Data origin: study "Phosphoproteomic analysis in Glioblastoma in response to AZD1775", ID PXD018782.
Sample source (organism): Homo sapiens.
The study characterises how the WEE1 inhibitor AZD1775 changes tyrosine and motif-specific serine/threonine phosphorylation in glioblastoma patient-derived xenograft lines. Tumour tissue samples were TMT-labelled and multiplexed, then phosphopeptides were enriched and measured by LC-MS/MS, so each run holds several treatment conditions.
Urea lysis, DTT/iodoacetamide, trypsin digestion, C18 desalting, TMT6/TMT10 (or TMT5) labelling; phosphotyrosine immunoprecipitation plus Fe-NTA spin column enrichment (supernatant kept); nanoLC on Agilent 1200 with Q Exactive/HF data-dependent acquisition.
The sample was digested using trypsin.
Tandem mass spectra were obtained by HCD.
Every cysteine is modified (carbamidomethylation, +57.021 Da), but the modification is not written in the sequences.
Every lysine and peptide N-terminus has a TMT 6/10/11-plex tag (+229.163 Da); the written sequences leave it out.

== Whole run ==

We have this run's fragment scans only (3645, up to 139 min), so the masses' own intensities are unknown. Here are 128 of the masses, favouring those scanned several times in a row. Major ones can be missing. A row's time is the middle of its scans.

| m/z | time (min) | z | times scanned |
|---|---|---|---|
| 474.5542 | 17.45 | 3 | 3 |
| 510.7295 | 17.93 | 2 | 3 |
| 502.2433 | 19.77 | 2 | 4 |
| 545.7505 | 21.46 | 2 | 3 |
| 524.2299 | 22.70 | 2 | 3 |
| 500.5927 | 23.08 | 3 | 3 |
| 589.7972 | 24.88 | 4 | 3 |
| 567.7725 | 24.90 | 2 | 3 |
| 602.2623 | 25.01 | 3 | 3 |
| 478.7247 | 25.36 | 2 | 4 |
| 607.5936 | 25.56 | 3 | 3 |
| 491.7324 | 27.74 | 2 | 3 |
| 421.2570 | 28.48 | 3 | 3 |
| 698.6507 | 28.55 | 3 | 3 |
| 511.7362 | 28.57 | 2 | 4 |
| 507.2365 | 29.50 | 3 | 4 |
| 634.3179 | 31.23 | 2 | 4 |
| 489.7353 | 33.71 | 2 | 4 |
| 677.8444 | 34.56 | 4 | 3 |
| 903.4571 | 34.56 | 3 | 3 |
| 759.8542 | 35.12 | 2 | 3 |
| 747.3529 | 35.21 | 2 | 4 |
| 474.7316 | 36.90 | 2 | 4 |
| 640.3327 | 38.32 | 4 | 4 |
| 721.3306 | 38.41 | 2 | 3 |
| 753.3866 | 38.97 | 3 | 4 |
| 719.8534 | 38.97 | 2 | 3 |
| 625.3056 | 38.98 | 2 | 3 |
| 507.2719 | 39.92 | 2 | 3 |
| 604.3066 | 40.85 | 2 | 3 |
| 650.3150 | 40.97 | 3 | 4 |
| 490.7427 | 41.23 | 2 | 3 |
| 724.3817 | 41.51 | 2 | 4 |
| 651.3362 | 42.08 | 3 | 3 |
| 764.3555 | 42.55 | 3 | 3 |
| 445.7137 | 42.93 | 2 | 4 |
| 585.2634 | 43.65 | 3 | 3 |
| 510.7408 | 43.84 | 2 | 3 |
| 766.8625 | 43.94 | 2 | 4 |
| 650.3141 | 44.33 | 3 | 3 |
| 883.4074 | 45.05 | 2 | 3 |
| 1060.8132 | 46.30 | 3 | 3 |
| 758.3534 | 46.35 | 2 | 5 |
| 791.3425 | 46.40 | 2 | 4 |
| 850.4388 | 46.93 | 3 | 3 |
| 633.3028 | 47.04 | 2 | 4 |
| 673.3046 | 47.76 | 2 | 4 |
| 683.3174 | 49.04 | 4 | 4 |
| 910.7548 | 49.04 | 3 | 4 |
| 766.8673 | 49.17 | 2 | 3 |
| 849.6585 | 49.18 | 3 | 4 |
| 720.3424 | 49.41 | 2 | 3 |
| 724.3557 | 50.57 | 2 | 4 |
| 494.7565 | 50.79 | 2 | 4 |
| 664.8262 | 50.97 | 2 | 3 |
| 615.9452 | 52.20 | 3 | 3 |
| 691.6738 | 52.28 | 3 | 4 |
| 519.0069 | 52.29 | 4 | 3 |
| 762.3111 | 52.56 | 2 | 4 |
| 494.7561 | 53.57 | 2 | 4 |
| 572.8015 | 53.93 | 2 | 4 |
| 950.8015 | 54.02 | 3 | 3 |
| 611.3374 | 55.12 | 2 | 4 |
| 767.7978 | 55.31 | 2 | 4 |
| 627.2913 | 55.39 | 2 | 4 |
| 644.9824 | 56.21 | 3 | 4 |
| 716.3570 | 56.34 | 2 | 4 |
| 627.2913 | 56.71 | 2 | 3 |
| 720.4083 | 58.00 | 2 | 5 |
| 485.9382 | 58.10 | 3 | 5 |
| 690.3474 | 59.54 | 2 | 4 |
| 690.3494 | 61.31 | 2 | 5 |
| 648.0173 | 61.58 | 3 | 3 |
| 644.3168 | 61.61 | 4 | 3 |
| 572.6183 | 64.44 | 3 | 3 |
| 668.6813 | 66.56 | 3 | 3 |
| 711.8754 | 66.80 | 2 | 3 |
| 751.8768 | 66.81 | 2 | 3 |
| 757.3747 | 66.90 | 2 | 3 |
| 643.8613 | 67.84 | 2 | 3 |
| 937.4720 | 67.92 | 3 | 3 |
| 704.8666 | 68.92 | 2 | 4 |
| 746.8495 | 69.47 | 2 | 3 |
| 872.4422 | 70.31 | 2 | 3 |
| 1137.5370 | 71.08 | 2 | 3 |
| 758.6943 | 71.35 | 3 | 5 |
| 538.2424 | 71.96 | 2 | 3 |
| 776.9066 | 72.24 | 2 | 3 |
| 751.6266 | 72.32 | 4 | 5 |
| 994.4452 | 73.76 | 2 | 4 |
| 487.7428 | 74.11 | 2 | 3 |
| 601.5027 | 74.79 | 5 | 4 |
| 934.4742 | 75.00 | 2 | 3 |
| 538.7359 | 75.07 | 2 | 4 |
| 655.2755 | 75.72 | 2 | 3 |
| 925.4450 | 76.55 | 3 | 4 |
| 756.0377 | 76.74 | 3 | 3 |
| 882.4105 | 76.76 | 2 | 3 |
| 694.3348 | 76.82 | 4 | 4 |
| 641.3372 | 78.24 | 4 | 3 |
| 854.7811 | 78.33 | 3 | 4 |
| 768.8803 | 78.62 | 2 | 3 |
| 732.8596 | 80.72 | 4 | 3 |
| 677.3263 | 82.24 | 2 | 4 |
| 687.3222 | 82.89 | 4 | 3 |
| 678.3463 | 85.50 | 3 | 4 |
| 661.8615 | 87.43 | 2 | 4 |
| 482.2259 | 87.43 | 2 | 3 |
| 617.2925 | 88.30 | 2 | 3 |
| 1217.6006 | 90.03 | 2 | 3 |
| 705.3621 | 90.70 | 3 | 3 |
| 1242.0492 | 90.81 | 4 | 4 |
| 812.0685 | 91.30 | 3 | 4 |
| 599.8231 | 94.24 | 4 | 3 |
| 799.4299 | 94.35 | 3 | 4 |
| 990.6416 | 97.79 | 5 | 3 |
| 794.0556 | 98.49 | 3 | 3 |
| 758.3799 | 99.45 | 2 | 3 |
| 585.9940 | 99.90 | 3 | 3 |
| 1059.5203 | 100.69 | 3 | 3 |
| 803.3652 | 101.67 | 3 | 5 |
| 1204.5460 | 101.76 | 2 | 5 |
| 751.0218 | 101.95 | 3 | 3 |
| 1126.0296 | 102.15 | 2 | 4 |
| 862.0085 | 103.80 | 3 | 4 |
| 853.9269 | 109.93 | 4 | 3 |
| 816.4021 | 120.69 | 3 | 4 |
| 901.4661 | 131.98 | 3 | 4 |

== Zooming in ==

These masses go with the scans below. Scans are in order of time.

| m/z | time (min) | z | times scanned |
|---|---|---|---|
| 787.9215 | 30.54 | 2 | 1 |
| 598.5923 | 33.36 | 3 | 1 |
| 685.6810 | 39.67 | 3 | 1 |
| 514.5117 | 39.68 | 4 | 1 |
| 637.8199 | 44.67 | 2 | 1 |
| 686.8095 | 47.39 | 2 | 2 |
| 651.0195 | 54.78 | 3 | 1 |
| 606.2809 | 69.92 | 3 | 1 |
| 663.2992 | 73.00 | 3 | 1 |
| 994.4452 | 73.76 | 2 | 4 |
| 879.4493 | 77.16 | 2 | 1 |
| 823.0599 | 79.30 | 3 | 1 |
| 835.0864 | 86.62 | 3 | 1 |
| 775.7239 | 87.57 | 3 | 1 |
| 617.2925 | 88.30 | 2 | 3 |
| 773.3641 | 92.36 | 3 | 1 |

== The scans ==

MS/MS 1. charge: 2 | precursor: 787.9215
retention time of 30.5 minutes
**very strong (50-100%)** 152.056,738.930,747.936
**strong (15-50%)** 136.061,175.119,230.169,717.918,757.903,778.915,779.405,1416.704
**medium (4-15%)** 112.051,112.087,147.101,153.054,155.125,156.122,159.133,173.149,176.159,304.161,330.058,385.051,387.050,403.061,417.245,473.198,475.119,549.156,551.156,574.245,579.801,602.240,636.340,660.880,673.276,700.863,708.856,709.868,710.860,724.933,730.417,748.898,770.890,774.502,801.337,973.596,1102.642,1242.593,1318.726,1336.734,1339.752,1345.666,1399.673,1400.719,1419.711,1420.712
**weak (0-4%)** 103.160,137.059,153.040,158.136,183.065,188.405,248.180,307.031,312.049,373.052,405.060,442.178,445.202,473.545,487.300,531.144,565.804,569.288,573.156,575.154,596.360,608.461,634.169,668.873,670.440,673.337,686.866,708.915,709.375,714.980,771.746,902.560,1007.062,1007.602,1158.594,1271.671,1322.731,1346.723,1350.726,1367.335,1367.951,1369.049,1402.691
Interpretation: Y[Phospho]EAQKLER (confident)
Labelled peaks: 112.087 = immonium R-NH3; 175.119 = y1; 230.169 = tag ion; 304.161 = y2; 417.245 = y3; 445.202 = a1; 473.198 = b1; 487.300 = y6^2; 574.245 = a2; 579.801 = b5^2; 602.240 = b2; 636.340 = b6^2; 670.440 = internal-AQKL; 673.276 = b3; 700.863 = b7^2; 738.930 = precursor-H3PO4^2; 774.502 = y4; 778.915 = precursor-H2O^2; 779.405 = precursor-NH3^2; 801.337 = b4; 902.560 = y5; 973.596 = y6; 1102.642 = y7; 1158.594 = b5; 1271.671 = b6; 1400.719 = b7

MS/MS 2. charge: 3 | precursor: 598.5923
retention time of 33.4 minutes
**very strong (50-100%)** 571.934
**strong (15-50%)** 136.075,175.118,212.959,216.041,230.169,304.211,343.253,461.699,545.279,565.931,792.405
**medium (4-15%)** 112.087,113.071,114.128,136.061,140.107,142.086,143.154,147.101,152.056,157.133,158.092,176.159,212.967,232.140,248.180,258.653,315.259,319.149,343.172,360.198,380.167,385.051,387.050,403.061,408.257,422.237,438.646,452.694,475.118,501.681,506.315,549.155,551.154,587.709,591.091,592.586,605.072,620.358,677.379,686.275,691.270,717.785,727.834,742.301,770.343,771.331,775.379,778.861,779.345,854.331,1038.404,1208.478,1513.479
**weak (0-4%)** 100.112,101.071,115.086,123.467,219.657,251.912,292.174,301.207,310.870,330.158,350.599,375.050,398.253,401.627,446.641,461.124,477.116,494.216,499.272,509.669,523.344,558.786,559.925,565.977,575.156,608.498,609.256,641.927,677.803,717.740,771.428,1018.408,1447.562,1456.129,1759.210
Interpretation: IYNGDY[Phospho]Y[Phospho]RQGR (confident)
Labelled peaks: 101.071 = immonium Q; 112.087 = immonium R-NH3; 136.075 = immonium Y; 158.092 = y1-NH3; 175.118 = y1; 216.041 = immonium Y(ph); 230.169 = tag ion; 232.140 = y2; 258.653 = y4^2; 315.259 = a1; 343.172 = y3-NH3; 343.253 = b1; 360.198 = y3; 380.167 = y5^2; 499.272 = y4-NH3; 501.681 = y6^2; 506.315 = b2; 565.931 = precursor-H3PO4^3; 587.709 = y8^2; 592.586 = precursor-H2O^3; 620.358 = b3; 677.379 = b4; 717.740 = y10-NH3^2; 717.785 = b8^2; 742.301 = y5-NH3; 775.379 = b5-NH3; 792.405 = b5; 1018.408 = b6-NH3

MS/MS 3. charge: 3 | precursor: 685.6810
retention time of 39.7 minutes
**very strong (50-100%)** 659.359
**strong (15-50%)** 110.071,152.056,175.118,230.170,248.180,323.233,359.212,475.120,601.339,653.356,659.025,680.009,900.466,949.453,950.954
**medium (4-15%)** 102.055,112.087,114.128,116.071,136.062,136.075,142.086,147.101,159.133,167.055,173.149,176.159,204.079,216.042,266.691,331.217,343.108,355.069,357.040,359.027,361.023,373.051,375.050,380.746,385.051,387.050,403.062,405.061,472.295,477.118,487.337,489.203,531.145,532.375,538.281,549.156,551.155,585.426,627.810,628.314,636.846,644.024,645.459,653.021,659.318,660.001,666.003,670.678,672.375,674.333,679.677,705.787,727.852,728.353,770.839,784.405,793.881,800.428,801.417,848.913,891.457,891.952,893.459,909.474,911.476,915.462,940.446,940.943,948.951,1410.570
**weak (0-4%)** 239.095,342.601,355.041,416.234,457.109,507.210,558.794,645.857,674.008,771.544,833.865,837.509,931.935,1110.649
Interpretation: ELEAENY[Phospho]HDIKR (confident)
Labelled peaks: 102.055 = immonium E; 110.071 = immonium H; 112.087 = immonium R-NH3; 136.075 = immonium Y; 175.118 = y1; 216.042 = immonium Y(ph); 230.170 = tag ion; 266.691 = y2^2; 323.233 = y3^2; 331.217 = a1; 359.212 = b1; 380.746 = y4^2; 472.295 = b2; 532.375 = y2; 601.339 = b3; 627.810 = y7^2; 628.314 = y7^2 13C; 645.459 = y3; 653.021 = precursor-H3PO4^3; 672.375 = b4; 679.677 = precursor-H2O^3; 680.009 = precursor-NH3^3; 705.787 = b9^2; 727.852 = y9^2; 801.417 = b5; 848.913 = y11^2; 915.462 = b6; 1410.570 = b9

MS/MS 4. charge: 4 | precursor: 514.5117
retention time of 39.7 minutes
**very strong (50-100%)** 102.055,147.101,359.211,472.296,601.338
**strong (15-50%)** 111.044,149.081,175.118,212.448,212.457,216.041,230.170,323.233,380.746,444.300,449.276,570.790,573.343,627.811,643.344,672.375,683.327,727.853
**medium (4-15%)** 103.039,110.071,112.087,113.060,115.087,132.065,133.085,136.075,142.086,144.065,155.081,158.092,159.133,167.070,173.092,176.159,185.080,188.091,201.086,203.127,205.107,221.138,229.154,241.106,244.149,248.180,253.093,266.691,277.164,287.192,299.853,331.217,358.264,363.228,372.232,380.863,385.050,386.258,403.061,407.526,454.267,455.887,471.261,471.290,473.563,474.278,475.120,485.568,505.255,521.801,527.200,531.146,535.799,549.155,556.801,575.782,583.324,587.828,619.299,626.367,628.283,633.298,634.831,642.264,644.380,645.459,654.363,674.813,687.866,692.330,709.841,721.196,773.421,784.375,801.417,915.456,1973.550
Same neutral mass as scan 3, in a different charge state and at about the same time. Recurring here: scan 3's b6, y1, y2^2, y3, y3^2, y4^2, y7^2 and y9^2.
Interpretation: ELEAENY[Phospho]HDIKR (confident)
Labelled peaks: 102.055 = immonium E; 110.071 = immonium H; 112.087 = immonium R-NH3; 136.075 = immonium Y; 158.092 = y1-NH3; 173.092 = internal-EA-CO; 175.118 = y1; 201.086 = internal-EA; 216.041 = immonium Y(ph); 230.170 = tag ion; 253.093 = internal-HD; 266.691 = y2^2; 299.853 = y5^3; 323.233 = y3^2; 331.217 = a1; 359.211 = b1; 372.232 = y4-NH3^2; 380.746 = y4^2; 380.863 = y6^3; 444.300 = a2; 449.276 = y5^2; 472.296 = b2; 485.568 = y9^3; 570.790 = y6^2; 573.343 = a3; 583.324 = b3-H2O; 601.338 = b3; 619.299 = y7-NH3^2; 627.811 = y7^2; 644.380 = a4; 645.459 = y3; 654.363 = b4-H2O; 672.375 = b4; 683.327 = y8-H2O^2; 692.330 = y8^2; 727.853 = y9^2; 773.421 = a5; 801.417 = b5; 915.456 = b6

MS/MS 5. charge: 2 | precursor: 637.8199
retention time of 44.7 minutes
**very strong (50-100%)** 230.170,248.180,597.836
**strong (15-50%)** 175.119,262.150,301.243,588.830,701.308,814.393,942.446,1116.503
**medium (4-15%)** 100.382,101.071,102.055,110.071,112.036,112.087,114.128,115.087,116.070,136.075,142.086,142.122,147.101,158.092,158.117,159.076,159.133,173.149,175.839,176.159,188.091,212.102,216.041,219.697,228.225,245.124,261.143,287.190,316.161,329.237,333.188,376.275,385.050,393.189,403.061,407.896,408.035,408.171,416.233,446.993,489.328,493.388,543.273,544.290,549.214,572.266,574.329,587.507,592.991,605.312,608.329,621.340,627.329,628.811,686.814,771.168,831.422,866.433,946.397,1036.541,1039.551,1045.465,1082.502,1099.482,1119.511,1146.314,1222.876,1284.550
Interpretation: VY[Phospho]ELQASR (confident)
Labelled peaks: 101.071 = immonium Q; 102.055 = immonium E; 112.087 = immonium R-NH3; 136.075 = immonium Y; 158.092 = y1-NH3; 175.119 = y1; 216.041 = immonium Y(ph); 230.170 = tag ion; 245.124 = y2-NH3; 262.150 = y2; 301.243 = a1; 316.161 = y3-NH3; 329.237 = b1; 333.188 = y3; 572.266 = b2; 574.329 = y5; 588.830 = precursor-H3PO4^2; 628.811 = precursor-H2O^2; 701.308 = b3; 814.393 = b4; 942.446 = b5; 946.397 = y7; 1082.502 = b7-H2O

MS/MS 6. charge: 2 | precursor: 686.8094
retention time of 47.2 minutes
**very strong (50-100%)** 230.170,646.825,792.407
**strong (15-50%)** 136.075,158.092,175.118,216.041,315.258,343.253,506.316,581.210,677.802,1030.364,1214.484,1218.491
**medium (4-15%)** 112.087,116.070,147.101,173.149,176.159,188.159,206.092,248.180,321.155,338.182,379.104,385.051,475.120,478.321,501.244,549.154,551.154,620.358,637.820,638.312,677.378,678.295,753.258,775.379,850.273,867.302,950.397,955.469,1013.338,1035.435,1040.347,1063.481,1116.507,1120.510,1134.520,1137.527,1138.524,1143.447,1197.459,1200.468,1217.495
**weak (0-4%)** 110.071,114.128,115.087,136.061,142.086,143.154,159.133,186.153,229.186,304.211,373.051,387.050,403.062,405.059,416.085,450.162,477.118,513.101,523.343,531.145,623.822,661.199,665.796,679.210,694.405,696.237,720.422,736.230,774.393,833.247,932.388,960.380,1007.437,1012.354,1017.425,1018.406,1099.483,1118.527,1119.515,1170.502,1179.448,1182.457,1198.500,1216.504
Against scan 2, the neutral mass is about 421.15 Da lighter. Recurring here: scan 2's b1, b2, b3, b4, b5 and y1.
Interpretation: IYNGDY[Phospho]YR (confident)
Labelled peaks: 112.087 = immonium R-NH3; 136.075 = immonium Y; 158.092 = y1-NH3; 175.118 = y1; 216.041 = immonium Y(ph); 230.170 = tag ion; 315.258 = a1; 321.155 = y2-NH3; 338.182 = y2; 343.253 = b1; 416.085 = internal-GDY[Phospho]; 450.162 = internal-YNGD; 478.321 = a2; 506.316 = b2; 581.210 = y3; 620.358 = b3; 637.820 = precursor-H3PO4^2; 677.378 = b4; 677.802 = precursor-H2O^2; 678.295 = precursor-NH3^2; 679.210 = y4-NH3; 696.237 = y4; 736.230 = y5-NH3; 753.258 = y5; 774.393 = b5-H2O; 775.379 = b5-NH3; 792.407 = b5; 850.273 = y6-NH3; 867.302 = y6; 1007.437 = a6; 1012.354 = y7-H2O; 1013.338 = y7-NH3; 1017.425 = b6-H2O; 1018.406 = b6-NH3; 1030.364 = y7; 1035.435 = b6; 1170.502 = a7; 1198.500 = b7

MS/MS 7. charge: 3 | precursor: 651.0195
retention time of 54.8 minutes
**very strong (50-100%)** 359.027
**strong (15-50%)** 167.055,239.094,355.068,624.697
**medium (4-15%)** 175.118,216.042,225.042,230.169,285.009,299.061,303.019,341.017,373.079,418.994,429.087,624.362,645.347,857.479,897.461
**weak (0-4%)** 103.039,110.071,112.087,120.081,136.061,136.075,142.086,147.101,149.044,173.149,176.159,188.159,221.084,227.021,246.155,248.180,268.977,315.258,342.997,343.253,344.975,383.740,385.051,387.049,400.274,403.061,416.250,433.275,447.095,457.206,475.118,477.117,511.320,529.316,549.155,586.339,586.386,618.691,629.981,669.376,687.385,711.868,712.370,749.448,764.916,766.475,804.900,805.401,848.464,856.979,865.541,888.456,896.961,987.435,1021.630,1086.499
Interpretation: IGEGTY[Phospho]GVVYKAR (fairly confident)
Labelled peaks: 112.087 = immonium R-NH3; 136.075 = immonium Y; 175.118 = y1; 216.042 = immonium Y(ph); 230.169 = tag ion; 246.155 = y2; 315.258 = a1; 343.253 = b1; 383.740 = y4^2; 400.274 = b2; 433.275 = y5^2; 511.320 = y7^2; 529.316 = b3; 586.339 = b4; 586.386 = y3-NH3; 645.347 = precursor-NH3^3; 669.376 = b5-H2O; 687.385 = b5; 711.868 = y10^2; 712.370 = y10^2 13C; 749.448 = y4-NH3; 766.475 = y4; 804.900 = y12^2; 805.401 = y12^2 13C; 865.541 = y5; 987.435 = b7; 1021.630 = y7; 1086.499 = b8

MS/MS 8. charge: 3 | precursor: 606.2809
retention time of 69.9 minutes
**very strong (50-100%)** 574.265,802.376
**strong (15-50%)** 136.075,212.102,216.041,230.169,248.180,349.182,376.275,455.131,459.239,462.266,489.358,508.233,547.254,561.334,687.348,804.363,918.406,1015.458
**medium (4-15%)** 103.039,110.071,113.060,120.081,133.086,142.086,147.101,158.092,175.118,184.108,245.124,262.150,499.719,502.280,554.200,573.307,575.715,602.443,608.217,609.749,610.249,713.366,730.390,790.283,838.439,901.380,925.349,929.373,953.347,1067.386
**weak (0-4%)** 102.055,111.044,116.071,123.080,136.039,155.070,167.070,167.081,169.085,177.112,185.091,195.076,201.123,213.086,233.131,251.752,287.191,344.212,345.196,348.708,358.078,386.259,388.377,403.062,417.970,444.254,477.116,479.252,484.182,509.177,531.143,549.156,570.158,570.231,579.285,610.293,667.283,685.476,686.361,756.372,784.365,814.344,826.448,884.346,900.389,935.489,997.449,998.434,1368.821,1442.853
Interpretation: GGDDLDPNY[Phospho]VLSSR (confident)
Labelled peaks: 136.075 = immonium Y; 158.092 = y1-NH3; 175.118 = y1; 184.108 = internal-PN-CO; 185.091 = internal-DP-CO; 201.123 = internal-LS; 212.102 = internal-PN; 213.086 = internal-DP; 216.041 = immonium Y(ph); 230.169 = tag ion; 245.124 = y2-NH3; 262.150 = y2; 287.191 = b1; 344.212 = b2; 349.182 = y3; 358.078 = internal-NY[Phospho]; 444.254 = y4-H2O; 455.131 = internal-PNY[Phospho]; 459.239 = b3; 462.266 = y4; 499.719 = y8-NH3^2; 508.233 = y8^2; 554.200 = internal-PNY[Phospho]V; 561.334 = y5; 570.158 = internal-DPNY[Phospho]; 570.231 = internal-NY[Phospho]VL; 574.265 = b4; 667.283 = internal-PNY[Phospho]VL; 687.348 = b5; 784.365 = b6-H2O; 802.376 = b6; 804.363 = y6; 900.389 = y7-H2O; 901.380 = y7-NH3; 918.406 = y7; 997.449 = y8-H2O; 998.434 = y8-NH3; 1015.458 = y8

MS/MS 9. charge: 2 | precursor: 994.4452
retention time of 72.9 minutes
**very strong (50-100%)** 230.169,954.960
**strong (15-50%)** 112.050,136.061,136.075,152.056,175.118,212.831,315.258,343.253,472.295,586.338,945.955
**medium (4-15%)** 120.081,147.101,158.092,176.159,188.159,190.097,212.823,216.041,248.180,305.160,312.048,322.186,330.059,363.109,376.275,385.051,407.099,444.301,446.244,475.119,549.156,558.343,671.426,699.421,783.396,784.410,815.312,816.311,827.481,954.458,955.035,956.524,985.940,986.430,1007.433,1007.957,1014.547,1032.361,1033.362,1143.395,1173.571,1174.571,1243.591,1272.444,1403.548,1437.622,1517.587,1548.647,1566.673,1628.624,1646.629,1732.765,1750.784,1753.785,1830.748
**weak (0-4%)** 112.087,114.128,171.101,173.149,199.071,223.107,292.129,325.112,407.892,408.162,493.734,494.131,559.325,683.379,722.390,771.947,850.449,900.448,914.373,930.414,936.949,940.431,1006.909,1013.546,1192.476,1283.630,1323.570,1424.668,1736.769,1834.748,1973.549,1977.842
Interpretation: IENLQEGCSY[Phospho]YFR (leaning); or IENLQEGCSYY[Phospho]FR (doubtful)
Same sequence; the site is what is uncertain.
Labelled peaks for the first candidate: 112.087 = immonium R-NH3; 120.081 = immonium F; 136.075 = immonium Y; 158.092 = y1-NH3; 175.118 = y1; 216.041 = immonium Y(ph); 230.169 = tag ion; 305.160 = y2-NH3; 315.258 = a1; 322.186 = y2; 343.253 = b1; 444.301 = a2; 472.295 = b2; 494.131 = internal-SY[Phospho]Y; 558.343 = a3; 586.338 = b3; 671.426 = a4; 699.421 = b4; 815.312 = y5; 827.481 = b5; 956.524 = b6; 1013.546 = b7; 1032.361 = y7; 1143.395 = y8-H2O; 1173.571 = b8; 1174.571 = b8 13C; 1243.591 = b9-NH3; 1272.444 = y9-NH3

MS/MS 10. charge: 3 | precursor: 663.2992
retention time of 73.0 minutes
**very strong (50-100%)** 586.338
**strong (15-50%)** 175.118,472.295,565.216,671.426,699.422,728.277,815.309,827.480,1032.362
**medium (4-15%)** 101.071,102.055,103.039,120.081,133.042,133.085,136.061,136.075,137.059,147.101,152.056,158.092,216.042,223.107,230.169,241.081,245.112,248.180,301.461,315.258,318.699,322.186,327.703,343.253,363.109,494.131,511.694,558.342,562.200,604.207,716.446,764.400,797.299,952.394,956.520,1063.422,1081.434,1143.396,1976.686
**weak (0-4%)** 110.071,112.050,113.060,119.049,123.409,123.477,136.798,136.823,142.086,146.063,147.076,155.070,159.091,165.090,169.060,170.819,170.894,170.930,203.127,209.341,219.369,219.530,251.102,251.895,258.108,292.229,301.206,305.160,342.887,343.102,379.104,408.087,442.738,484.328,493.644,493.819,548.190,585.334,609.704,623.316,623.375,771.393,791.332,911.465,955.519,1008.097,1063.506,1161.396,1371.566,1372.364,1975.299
Interpretation: IENLQEGCSYY[Phospho]FR (confident)
Labelled peaks: 101.071 = immonium Q; 102.055 = immonium E; 120.081 = immonium F; 133.042 = immonium C(cam); 136.075 = immonium Y; 158.092 = y1-NH3; 175.118 = y1; 216.042 = immonium Y(ph); 223.107 = internal-SY-CO; 230.169 = tag ion; 251.102 = internal-SY; 258.108 = internal-QE; 305.160 = y2-NH3; 315.258 = a1; 322.186 = y2; 343.253 = b1; 472.295 = b2; 494.131 = internal-SYY[Phospho]; 548.190 = y3-NH3; 558.342 = a3; 565.216 = y3; 586.338 = b3; 671.426 = a4; 699.422 = b4; 728.277 = y4; 797.299 = y5-H2O; 815.309 = y5; 827.480 = b5; 956.520 = b6; 1032.362 = y7; 1143.396 = y8-H2O; 1161.396 = y8

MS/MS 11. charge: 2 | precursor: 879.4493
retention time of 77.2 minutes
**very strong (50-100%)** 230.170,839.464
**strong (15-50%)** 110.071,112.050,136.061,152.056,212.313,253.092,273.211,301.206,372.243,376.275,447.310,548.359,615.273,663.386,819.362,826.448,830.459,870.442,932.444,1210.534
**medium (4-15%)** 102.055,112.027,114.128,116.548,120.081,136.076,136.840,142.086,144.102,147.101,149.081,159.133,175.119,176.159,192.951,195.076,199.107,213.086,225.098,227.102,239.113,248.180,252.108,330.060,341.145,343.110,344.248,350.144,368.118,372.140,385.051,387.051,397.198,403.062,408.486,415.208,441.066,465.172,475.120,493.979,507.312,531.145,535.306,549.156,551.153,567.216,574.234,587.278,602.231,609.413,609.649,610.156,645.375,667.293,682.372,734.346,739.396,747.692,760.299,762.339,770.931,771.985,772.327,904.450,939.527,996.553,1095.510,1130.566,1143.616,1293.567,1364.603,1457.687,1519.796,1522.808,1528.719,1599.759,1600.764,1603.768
Interpretation: AAY[Phospho]FGIYDTAK (confident)
Labelled peaks: 120.081 = immonium F; 136.076 = immonium Y; 230.170 = tag ion; 273.211 = a1; 301.206 = b1; 344.248 = a2; 372.243 = b2; 376.275 = y1; 447.310 = y2; 548.359 = y3; 587.278 = a3; 615.273 = b3; 645.375 = y4-H2O; 663.386 = y4; 734.346 = a4; 762.339 = b4; 819.362 = b5; 826.448 = y5; 830.459 = precursor-H3PO4^2; 870.442 = precursor-H2O^2; 904.450 = a6; 932.444 = b6; 939.527 = y6; 996.553 = y7; 1095.510 = b7; 1143.616 = y8; 1210.534 = b8; 1293.567 = b9-H2O; 1364.603 = b10-H2O; 1457.687 = y10

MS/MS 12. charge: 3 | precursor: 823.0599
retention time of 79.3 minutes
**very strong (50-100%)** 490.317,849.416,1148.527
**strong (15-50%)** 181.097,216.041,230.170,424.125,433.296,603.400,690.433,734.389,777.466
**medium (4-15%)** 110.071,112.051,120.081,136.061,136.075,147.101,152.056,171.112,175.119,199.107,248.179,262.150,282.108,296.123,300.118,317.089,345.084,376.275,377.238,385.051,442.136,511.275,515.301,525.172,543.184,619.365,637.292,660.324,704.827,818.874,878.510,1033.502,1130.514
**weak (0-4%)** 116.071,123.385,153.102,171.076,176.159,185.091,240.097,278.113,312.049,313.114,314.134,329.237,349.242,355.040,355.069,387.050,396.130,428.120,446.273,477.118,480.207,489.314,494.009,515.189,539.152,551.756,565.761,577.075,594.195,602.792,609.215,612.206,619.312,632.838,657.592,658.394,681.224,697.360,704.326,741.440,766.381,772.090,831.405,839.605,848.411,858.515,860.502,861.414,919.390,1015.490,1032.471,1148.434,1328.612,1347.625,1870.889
Interpretation: FLEDDPSDPTY[Phospho]TSSLGGK (fairly confident); or FLEDDPSDPT[Phospho]YTSSLGGK (doubtful)
Same sequence; the site is what is uncertain.
Labelled peaks for the first candidate: 120.081 = immonium F; 136.075 = immonium Y; 171.112 = internal-LG; 181.097 = internal-PT-H2O; 185.091 = internal-PS; 199.107 = internal-PT; 216.041 = immonium Y(ph); 230.170 = tag ion; 282.108 = internal-DPS-H2O; 296.123 = internal-DPT-H2O; 300.118 = internal-DPS; 314.134 = internal-DPT; 317.089 = internal-TY[Phospho]-CO; 345.084 = internal-TY[Phospho]; 349.242 = a1; 376.275 = y1; 377.238 = b1; 424.125 = internal-PTY[Phospho]-H2O; 433.296 = y2; 442.136 = internal-PTY[Phospho]; 490.317 = b2; 543.184 = internal-PTY[Phospho]T; 602.792 = y9-H2O^2; 603.400 = y4; 619.365 = b3; 660.324 = y10^2; 690.433 = y5; 734.389 = b4; 777.466 = y6; 831.405 = b5-H2O; 849.416 = b5; 860.502 = y7-H2O; 878.510 = y7; 1015.490 = b7-H2O; 1033.502 = b7; 1130.514 = b8-H2O; 1148.527 = b8; 1328.612 = b10-H2O

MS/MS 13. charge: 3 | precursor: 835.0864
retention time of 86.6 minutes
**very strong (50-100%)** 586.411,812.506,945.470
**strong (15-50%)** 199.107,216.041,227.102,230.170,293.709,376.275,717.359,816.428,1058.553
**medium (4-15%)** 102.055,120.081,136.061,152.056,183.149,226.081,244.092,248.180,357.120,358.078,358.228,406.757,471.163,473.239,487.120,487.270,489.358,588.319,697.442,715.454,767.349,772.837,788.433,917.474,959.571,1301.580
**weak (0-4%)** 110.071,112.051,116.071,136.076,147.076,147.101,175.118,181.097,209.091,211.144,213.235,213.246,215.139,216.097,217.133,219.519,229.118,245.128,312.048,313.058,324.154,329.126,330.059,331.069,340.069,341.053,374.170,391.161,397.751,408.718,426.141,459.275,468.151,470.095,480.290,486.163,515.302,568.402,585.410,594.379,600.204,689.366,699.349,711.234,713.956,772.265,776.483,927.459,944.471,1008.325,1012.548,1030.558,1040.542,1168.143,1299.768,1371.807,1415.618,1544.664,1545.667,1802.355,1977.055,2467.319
Interpretation: QETEVELY[Phospho]NEFPEPIK (confident)
Labelled peaks: 102.055 = immonium E; 120.081 = immonium F; 136.076 = immonium Y; 183.149 = internal-PI-CO; 199.107 = internal-PE-CO; 209.091 = internal-PE-H2O; 211.144 = internal-PI; 216.041 = immonium Y(ph); 216.097 = internal-NE-CO; 217.133 = internal-FP-CO; 226.081 = internal-NE-H2O; 227.102 = internal-PE; 229.118 = internal-EV; 230.170 = tag ion; 244.092 = internal-NE; 245.128 = internal-FP; 293.709 = y3^2; 324.154 = internal-PEP; 329.126 = internal-LY[Phospho]-CO; 357.120 = internal-LY[Phospho]; 358.078 = internal-Y[Phospho]N; 358.228 = b1; 374.170 = internal-EFP; 376.275 = y1; 391.161 = internal-NEF; 397.751 = y5-H2O^2; 406.757 = y5^2; 459.275 = a2; 468.151 = internal-ELY[Phospho]-H2O; 471.163 = internal-LY[Phospho]N; 480.290 = y6^2; 486.163 = internal-ELY[Phospho]; 487.120 = internal-Y[Phospho]NE; 487.270 = b2; 489.358 = y2; 568.402 = y3-H2O; 586.411 = y3; 588.319 = b3; 600.204 = internal-ELY[Phospho]N; 689.366 = a4; 697.442 = y4-H2O; 699.349 = b4-H2O; 715.454 = y4; 717.359 = b4; 788.433 = a5; 812.506 = y5; 816.428 = b5; 917.474 = a6; 927.459 = b6-H2O; 945.470 = b6; 959.571 = y6; 1030.558 = a7; 1040.542 = b7-H2O; 1058.553 = b7; 1301.580 = b8; 1415.618 = b9; 1544.664 = b10; 1545.667 = b10 13C

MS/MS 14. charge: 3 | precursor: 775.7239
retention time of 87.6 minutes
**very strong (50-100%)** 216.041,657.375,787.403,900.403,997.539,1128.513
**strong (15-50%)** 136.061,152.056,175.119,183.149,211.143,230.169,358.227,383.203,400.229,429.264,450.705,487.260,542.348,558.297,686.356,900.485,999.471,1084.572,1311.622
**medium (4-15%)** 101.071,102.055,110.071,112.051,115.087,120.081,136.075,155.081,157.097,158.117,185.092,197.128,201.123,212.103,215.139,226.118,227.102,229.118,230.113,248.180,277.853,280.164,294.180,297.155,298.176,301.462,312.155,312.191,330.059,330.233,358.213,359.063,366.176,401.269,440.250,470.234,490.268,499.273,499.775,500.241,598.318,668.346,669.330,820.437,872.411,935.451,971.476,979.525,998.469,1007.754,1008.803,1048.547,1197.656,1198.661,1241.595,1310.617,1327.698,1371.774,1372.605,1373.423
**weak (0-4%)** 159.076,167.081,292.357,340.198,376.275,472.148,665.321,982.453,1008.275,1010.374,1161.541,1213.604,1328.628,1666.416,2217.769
Interpretation: QALDY[Phospho]VELSPLTQASPQR (confident)
Labelled peaks: 101.071 = immonium Q; 102.055 = immonium E; 136.075 = immonium Y; 157.097 = internal-SP-CO; 159.076 = internal-AS; 167.081 = internal-SP-H2O; 175.119 = y1; 183.149 = internal-PL-CO; 185.092 = internal-SP; 197.128 = internal-LT-H2O; 201.123 = internal-LS; 211.143 = internal-PL; 212.103 = internal-TQ-H2O; 215.139 = internal-LT; 216.041 = immonium Y(ph); 226.118 = internal-PQ; 229.118 = internal-LD; 230.113 = internal-TQ; 230.169 = tag ion; 280.164 = internal-LSP-H2O; 294.180 = internal-PLT-H2O; 298.176 = internal-LSP; 312.191 = internal-PLT; 330.233 = a1; 358.227 = b1; 359.063 = internal-DY[Phospho]; 383.203 = y3-NH3; 400.229 = y3; 401.269 = a2; 429.264 = b2; 440.250 = internal-PLTQ; 470.234 = y4-NH3; 472.148 = internal-LDY[Phospho]; 487.260 = y4; 490.268 = y9-H2O^2; 499.273 = y9^2; 499.775 = y9^2 13C; 542.348 = b3; 558.297 = y5; 598.318 = internal-PLTQAS; 657.375 = b4; 668.346 = y6-H2O; 669.330 = y6-NH3; 686.356 = y6; 787.403 = y7; 872.411 = a5; 900.403 = b5; 900.485 = y8; 971.476 = a6; 979.525 = y9-H2O; 982.453 = b6-NH3; 997.539 = y9; 999.471 = b6; 1084.572 = y10; 1128.513 = b7; 1197.656 = y11; 1198.661 = y11 13C; 1213.604 = a8; 1241.595 = b8; 1310.617 = b9-H2O; 1328.628 = b9

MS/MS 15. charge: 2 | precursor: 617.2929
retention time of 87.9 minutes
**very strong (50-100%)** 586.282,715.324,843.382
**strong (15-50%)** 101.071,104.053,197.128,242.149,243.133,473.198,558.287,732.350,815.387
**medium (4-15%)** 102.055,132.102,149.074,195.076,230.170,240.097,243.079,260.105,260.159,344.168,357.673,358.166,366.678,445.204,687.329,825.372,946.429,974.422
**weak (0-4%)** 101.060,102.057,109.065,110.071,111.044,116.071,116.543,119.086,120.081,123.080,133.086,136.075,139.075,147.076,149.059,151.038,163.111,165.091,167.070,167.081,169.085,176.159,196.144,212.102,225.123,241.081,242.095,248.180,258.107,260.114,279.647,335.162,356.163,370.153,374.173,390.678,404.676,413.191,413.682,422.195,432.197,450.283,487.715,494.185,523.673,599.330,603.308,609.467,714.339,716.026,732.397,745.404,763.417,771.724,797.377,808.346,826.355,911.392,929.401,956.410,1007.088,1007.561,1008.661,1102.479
Interpretation: Y[Phospho]LEQMQI (confident)
Labelled peaks: 101.071 = immonium Q; 102.055 = immonium E; 104.053 = immonium M; 132.102 = y1; 136.075 = immonium Y; 230.170 = tag ion; 240.097 = internal-EQ-H2O; 242.149 = y2-H2O; 243.133 = y2-NH3; 258.107 = internal-EQ; 260.105 = internal-QM; 260.159 = y2; 374.173 = y3-NH3; 445.204 = a1; 473.198 = b1; 558.287 = a2; 586.282 = b2; 687.329 = a3; 715.324 = b3; 815.387 = a4; 825.372 = b4-H2O; 826.355 = b4-NH3; 843.382 = b4; 946.429 = a5; 956.410 = b5-H2O; 974.422 = b5; 1102.479 = b6

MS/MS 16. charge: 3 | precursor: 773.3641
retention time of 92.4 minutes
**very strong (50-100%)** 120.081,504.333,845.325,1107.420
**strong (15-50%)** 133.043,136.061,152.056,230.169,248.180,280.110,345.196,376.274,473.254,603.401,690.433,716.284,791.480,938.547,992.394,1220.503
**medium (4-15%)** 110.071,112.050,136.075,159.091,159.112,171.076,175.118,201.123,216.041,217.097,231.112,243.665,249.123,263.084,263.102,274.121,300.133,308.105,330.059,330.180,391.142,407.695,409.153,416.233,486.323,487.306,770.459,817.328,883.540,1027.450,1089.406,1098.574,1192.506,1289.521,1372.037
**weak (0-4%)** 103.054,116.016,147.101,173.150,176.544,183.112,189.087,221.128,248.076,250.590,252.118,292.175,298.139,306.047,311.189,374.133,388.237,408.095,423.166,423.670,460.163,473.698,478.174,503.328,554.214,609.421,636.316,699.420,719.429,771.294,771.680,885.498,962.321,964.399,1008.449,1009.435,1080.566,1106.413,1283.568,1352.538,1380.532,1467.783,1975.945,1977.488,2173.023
Interpretation: DAGY[Phospho]EFDICFTSVQK (confident)
Labelled peaks: 120.081 = immonium F; 133.043 = immonium C(cam); 136.075 = immonium Y; 171.076 = internal-TS-H2O; 189.087 = internal-TS; 216.041 = immonium Y(ph); 221.128 = internal-FT-CO; 230.169 = tag ion; 231.112 = internal-FT-H2O; 249.123 = internal-FT; 263.102 = internal-FD; 274.121 = internal-IC; 280.110 = internal-CF-CO; 308.105 = internal-CF; 345.196 = b1; 376.274 = y1; 388.237 = a2; 391.142 = internal-CFT-H2O; 409.153 = internal-CFT; 416.233 = b2; 473.254 = b3; 486.323 = y2-H2O; 487.306 = y2-NH3; 504.333 = y2; 603.401 = y3; 690.433 = y4; 716.284 = b4; 791.480 = y5; 817.328 = a5; 845.325 = b5; 938.547 = y6; 964.399 = a6; 992.394 = b6; 1080.566 = y7-H2O; 1089.406 = b7-H2O; 1098.574 = y7; 1107.420 = b7; 1192.506 = a8; 1220.503 = b8; 1352.538 = a9; 1380.532 = b9

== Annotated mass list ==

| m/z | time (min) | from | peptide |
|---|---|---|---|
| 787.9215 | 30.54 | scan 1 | Y[Phospho]EAQKLER |
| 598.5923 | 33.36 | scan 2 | IYNGDY[Phospho]Y[Phospho]RQGR |
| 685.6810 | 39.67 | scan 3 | ELEAENY[Phospho]HDIKR |
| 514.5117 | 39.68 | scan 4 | ELEAENY[Phospho]HDIKR |
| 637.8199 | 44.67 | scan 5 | VY[Phospho]ELQASR |
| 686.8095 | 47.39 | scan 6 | IYNGDY[Phospho]YR |
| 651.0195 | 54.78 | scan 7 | IGEGTY[Phospho]GVVYKAR |
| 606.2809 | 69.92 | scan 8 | GGDDLDPNY[Phospho]VLSSR |
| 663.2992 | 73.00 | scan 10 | IENLQEGCSYY[Phospho]FR |
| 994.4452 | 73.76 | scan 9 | IENLQEGCSY[Phospho]YFR (site uncertain) |
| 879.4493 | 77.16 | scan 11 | AAY[Phospho]FGIYDTAK |
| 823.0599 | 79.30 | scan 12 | FLEDDPSDPTY[Phospho]TSSLGGK (site uncertain) |
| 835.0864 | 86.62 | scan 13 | QETEVELY[Phospho]NEFPEPIK |
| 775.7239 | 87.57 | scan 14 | QALDY[Phospho]VELSPLTQASPQR |
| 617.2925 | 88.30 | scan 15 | Y[Phospho]LEQMQI |
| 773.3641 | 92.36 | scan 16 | DAGY[Phospho]EFDICFTSVQK |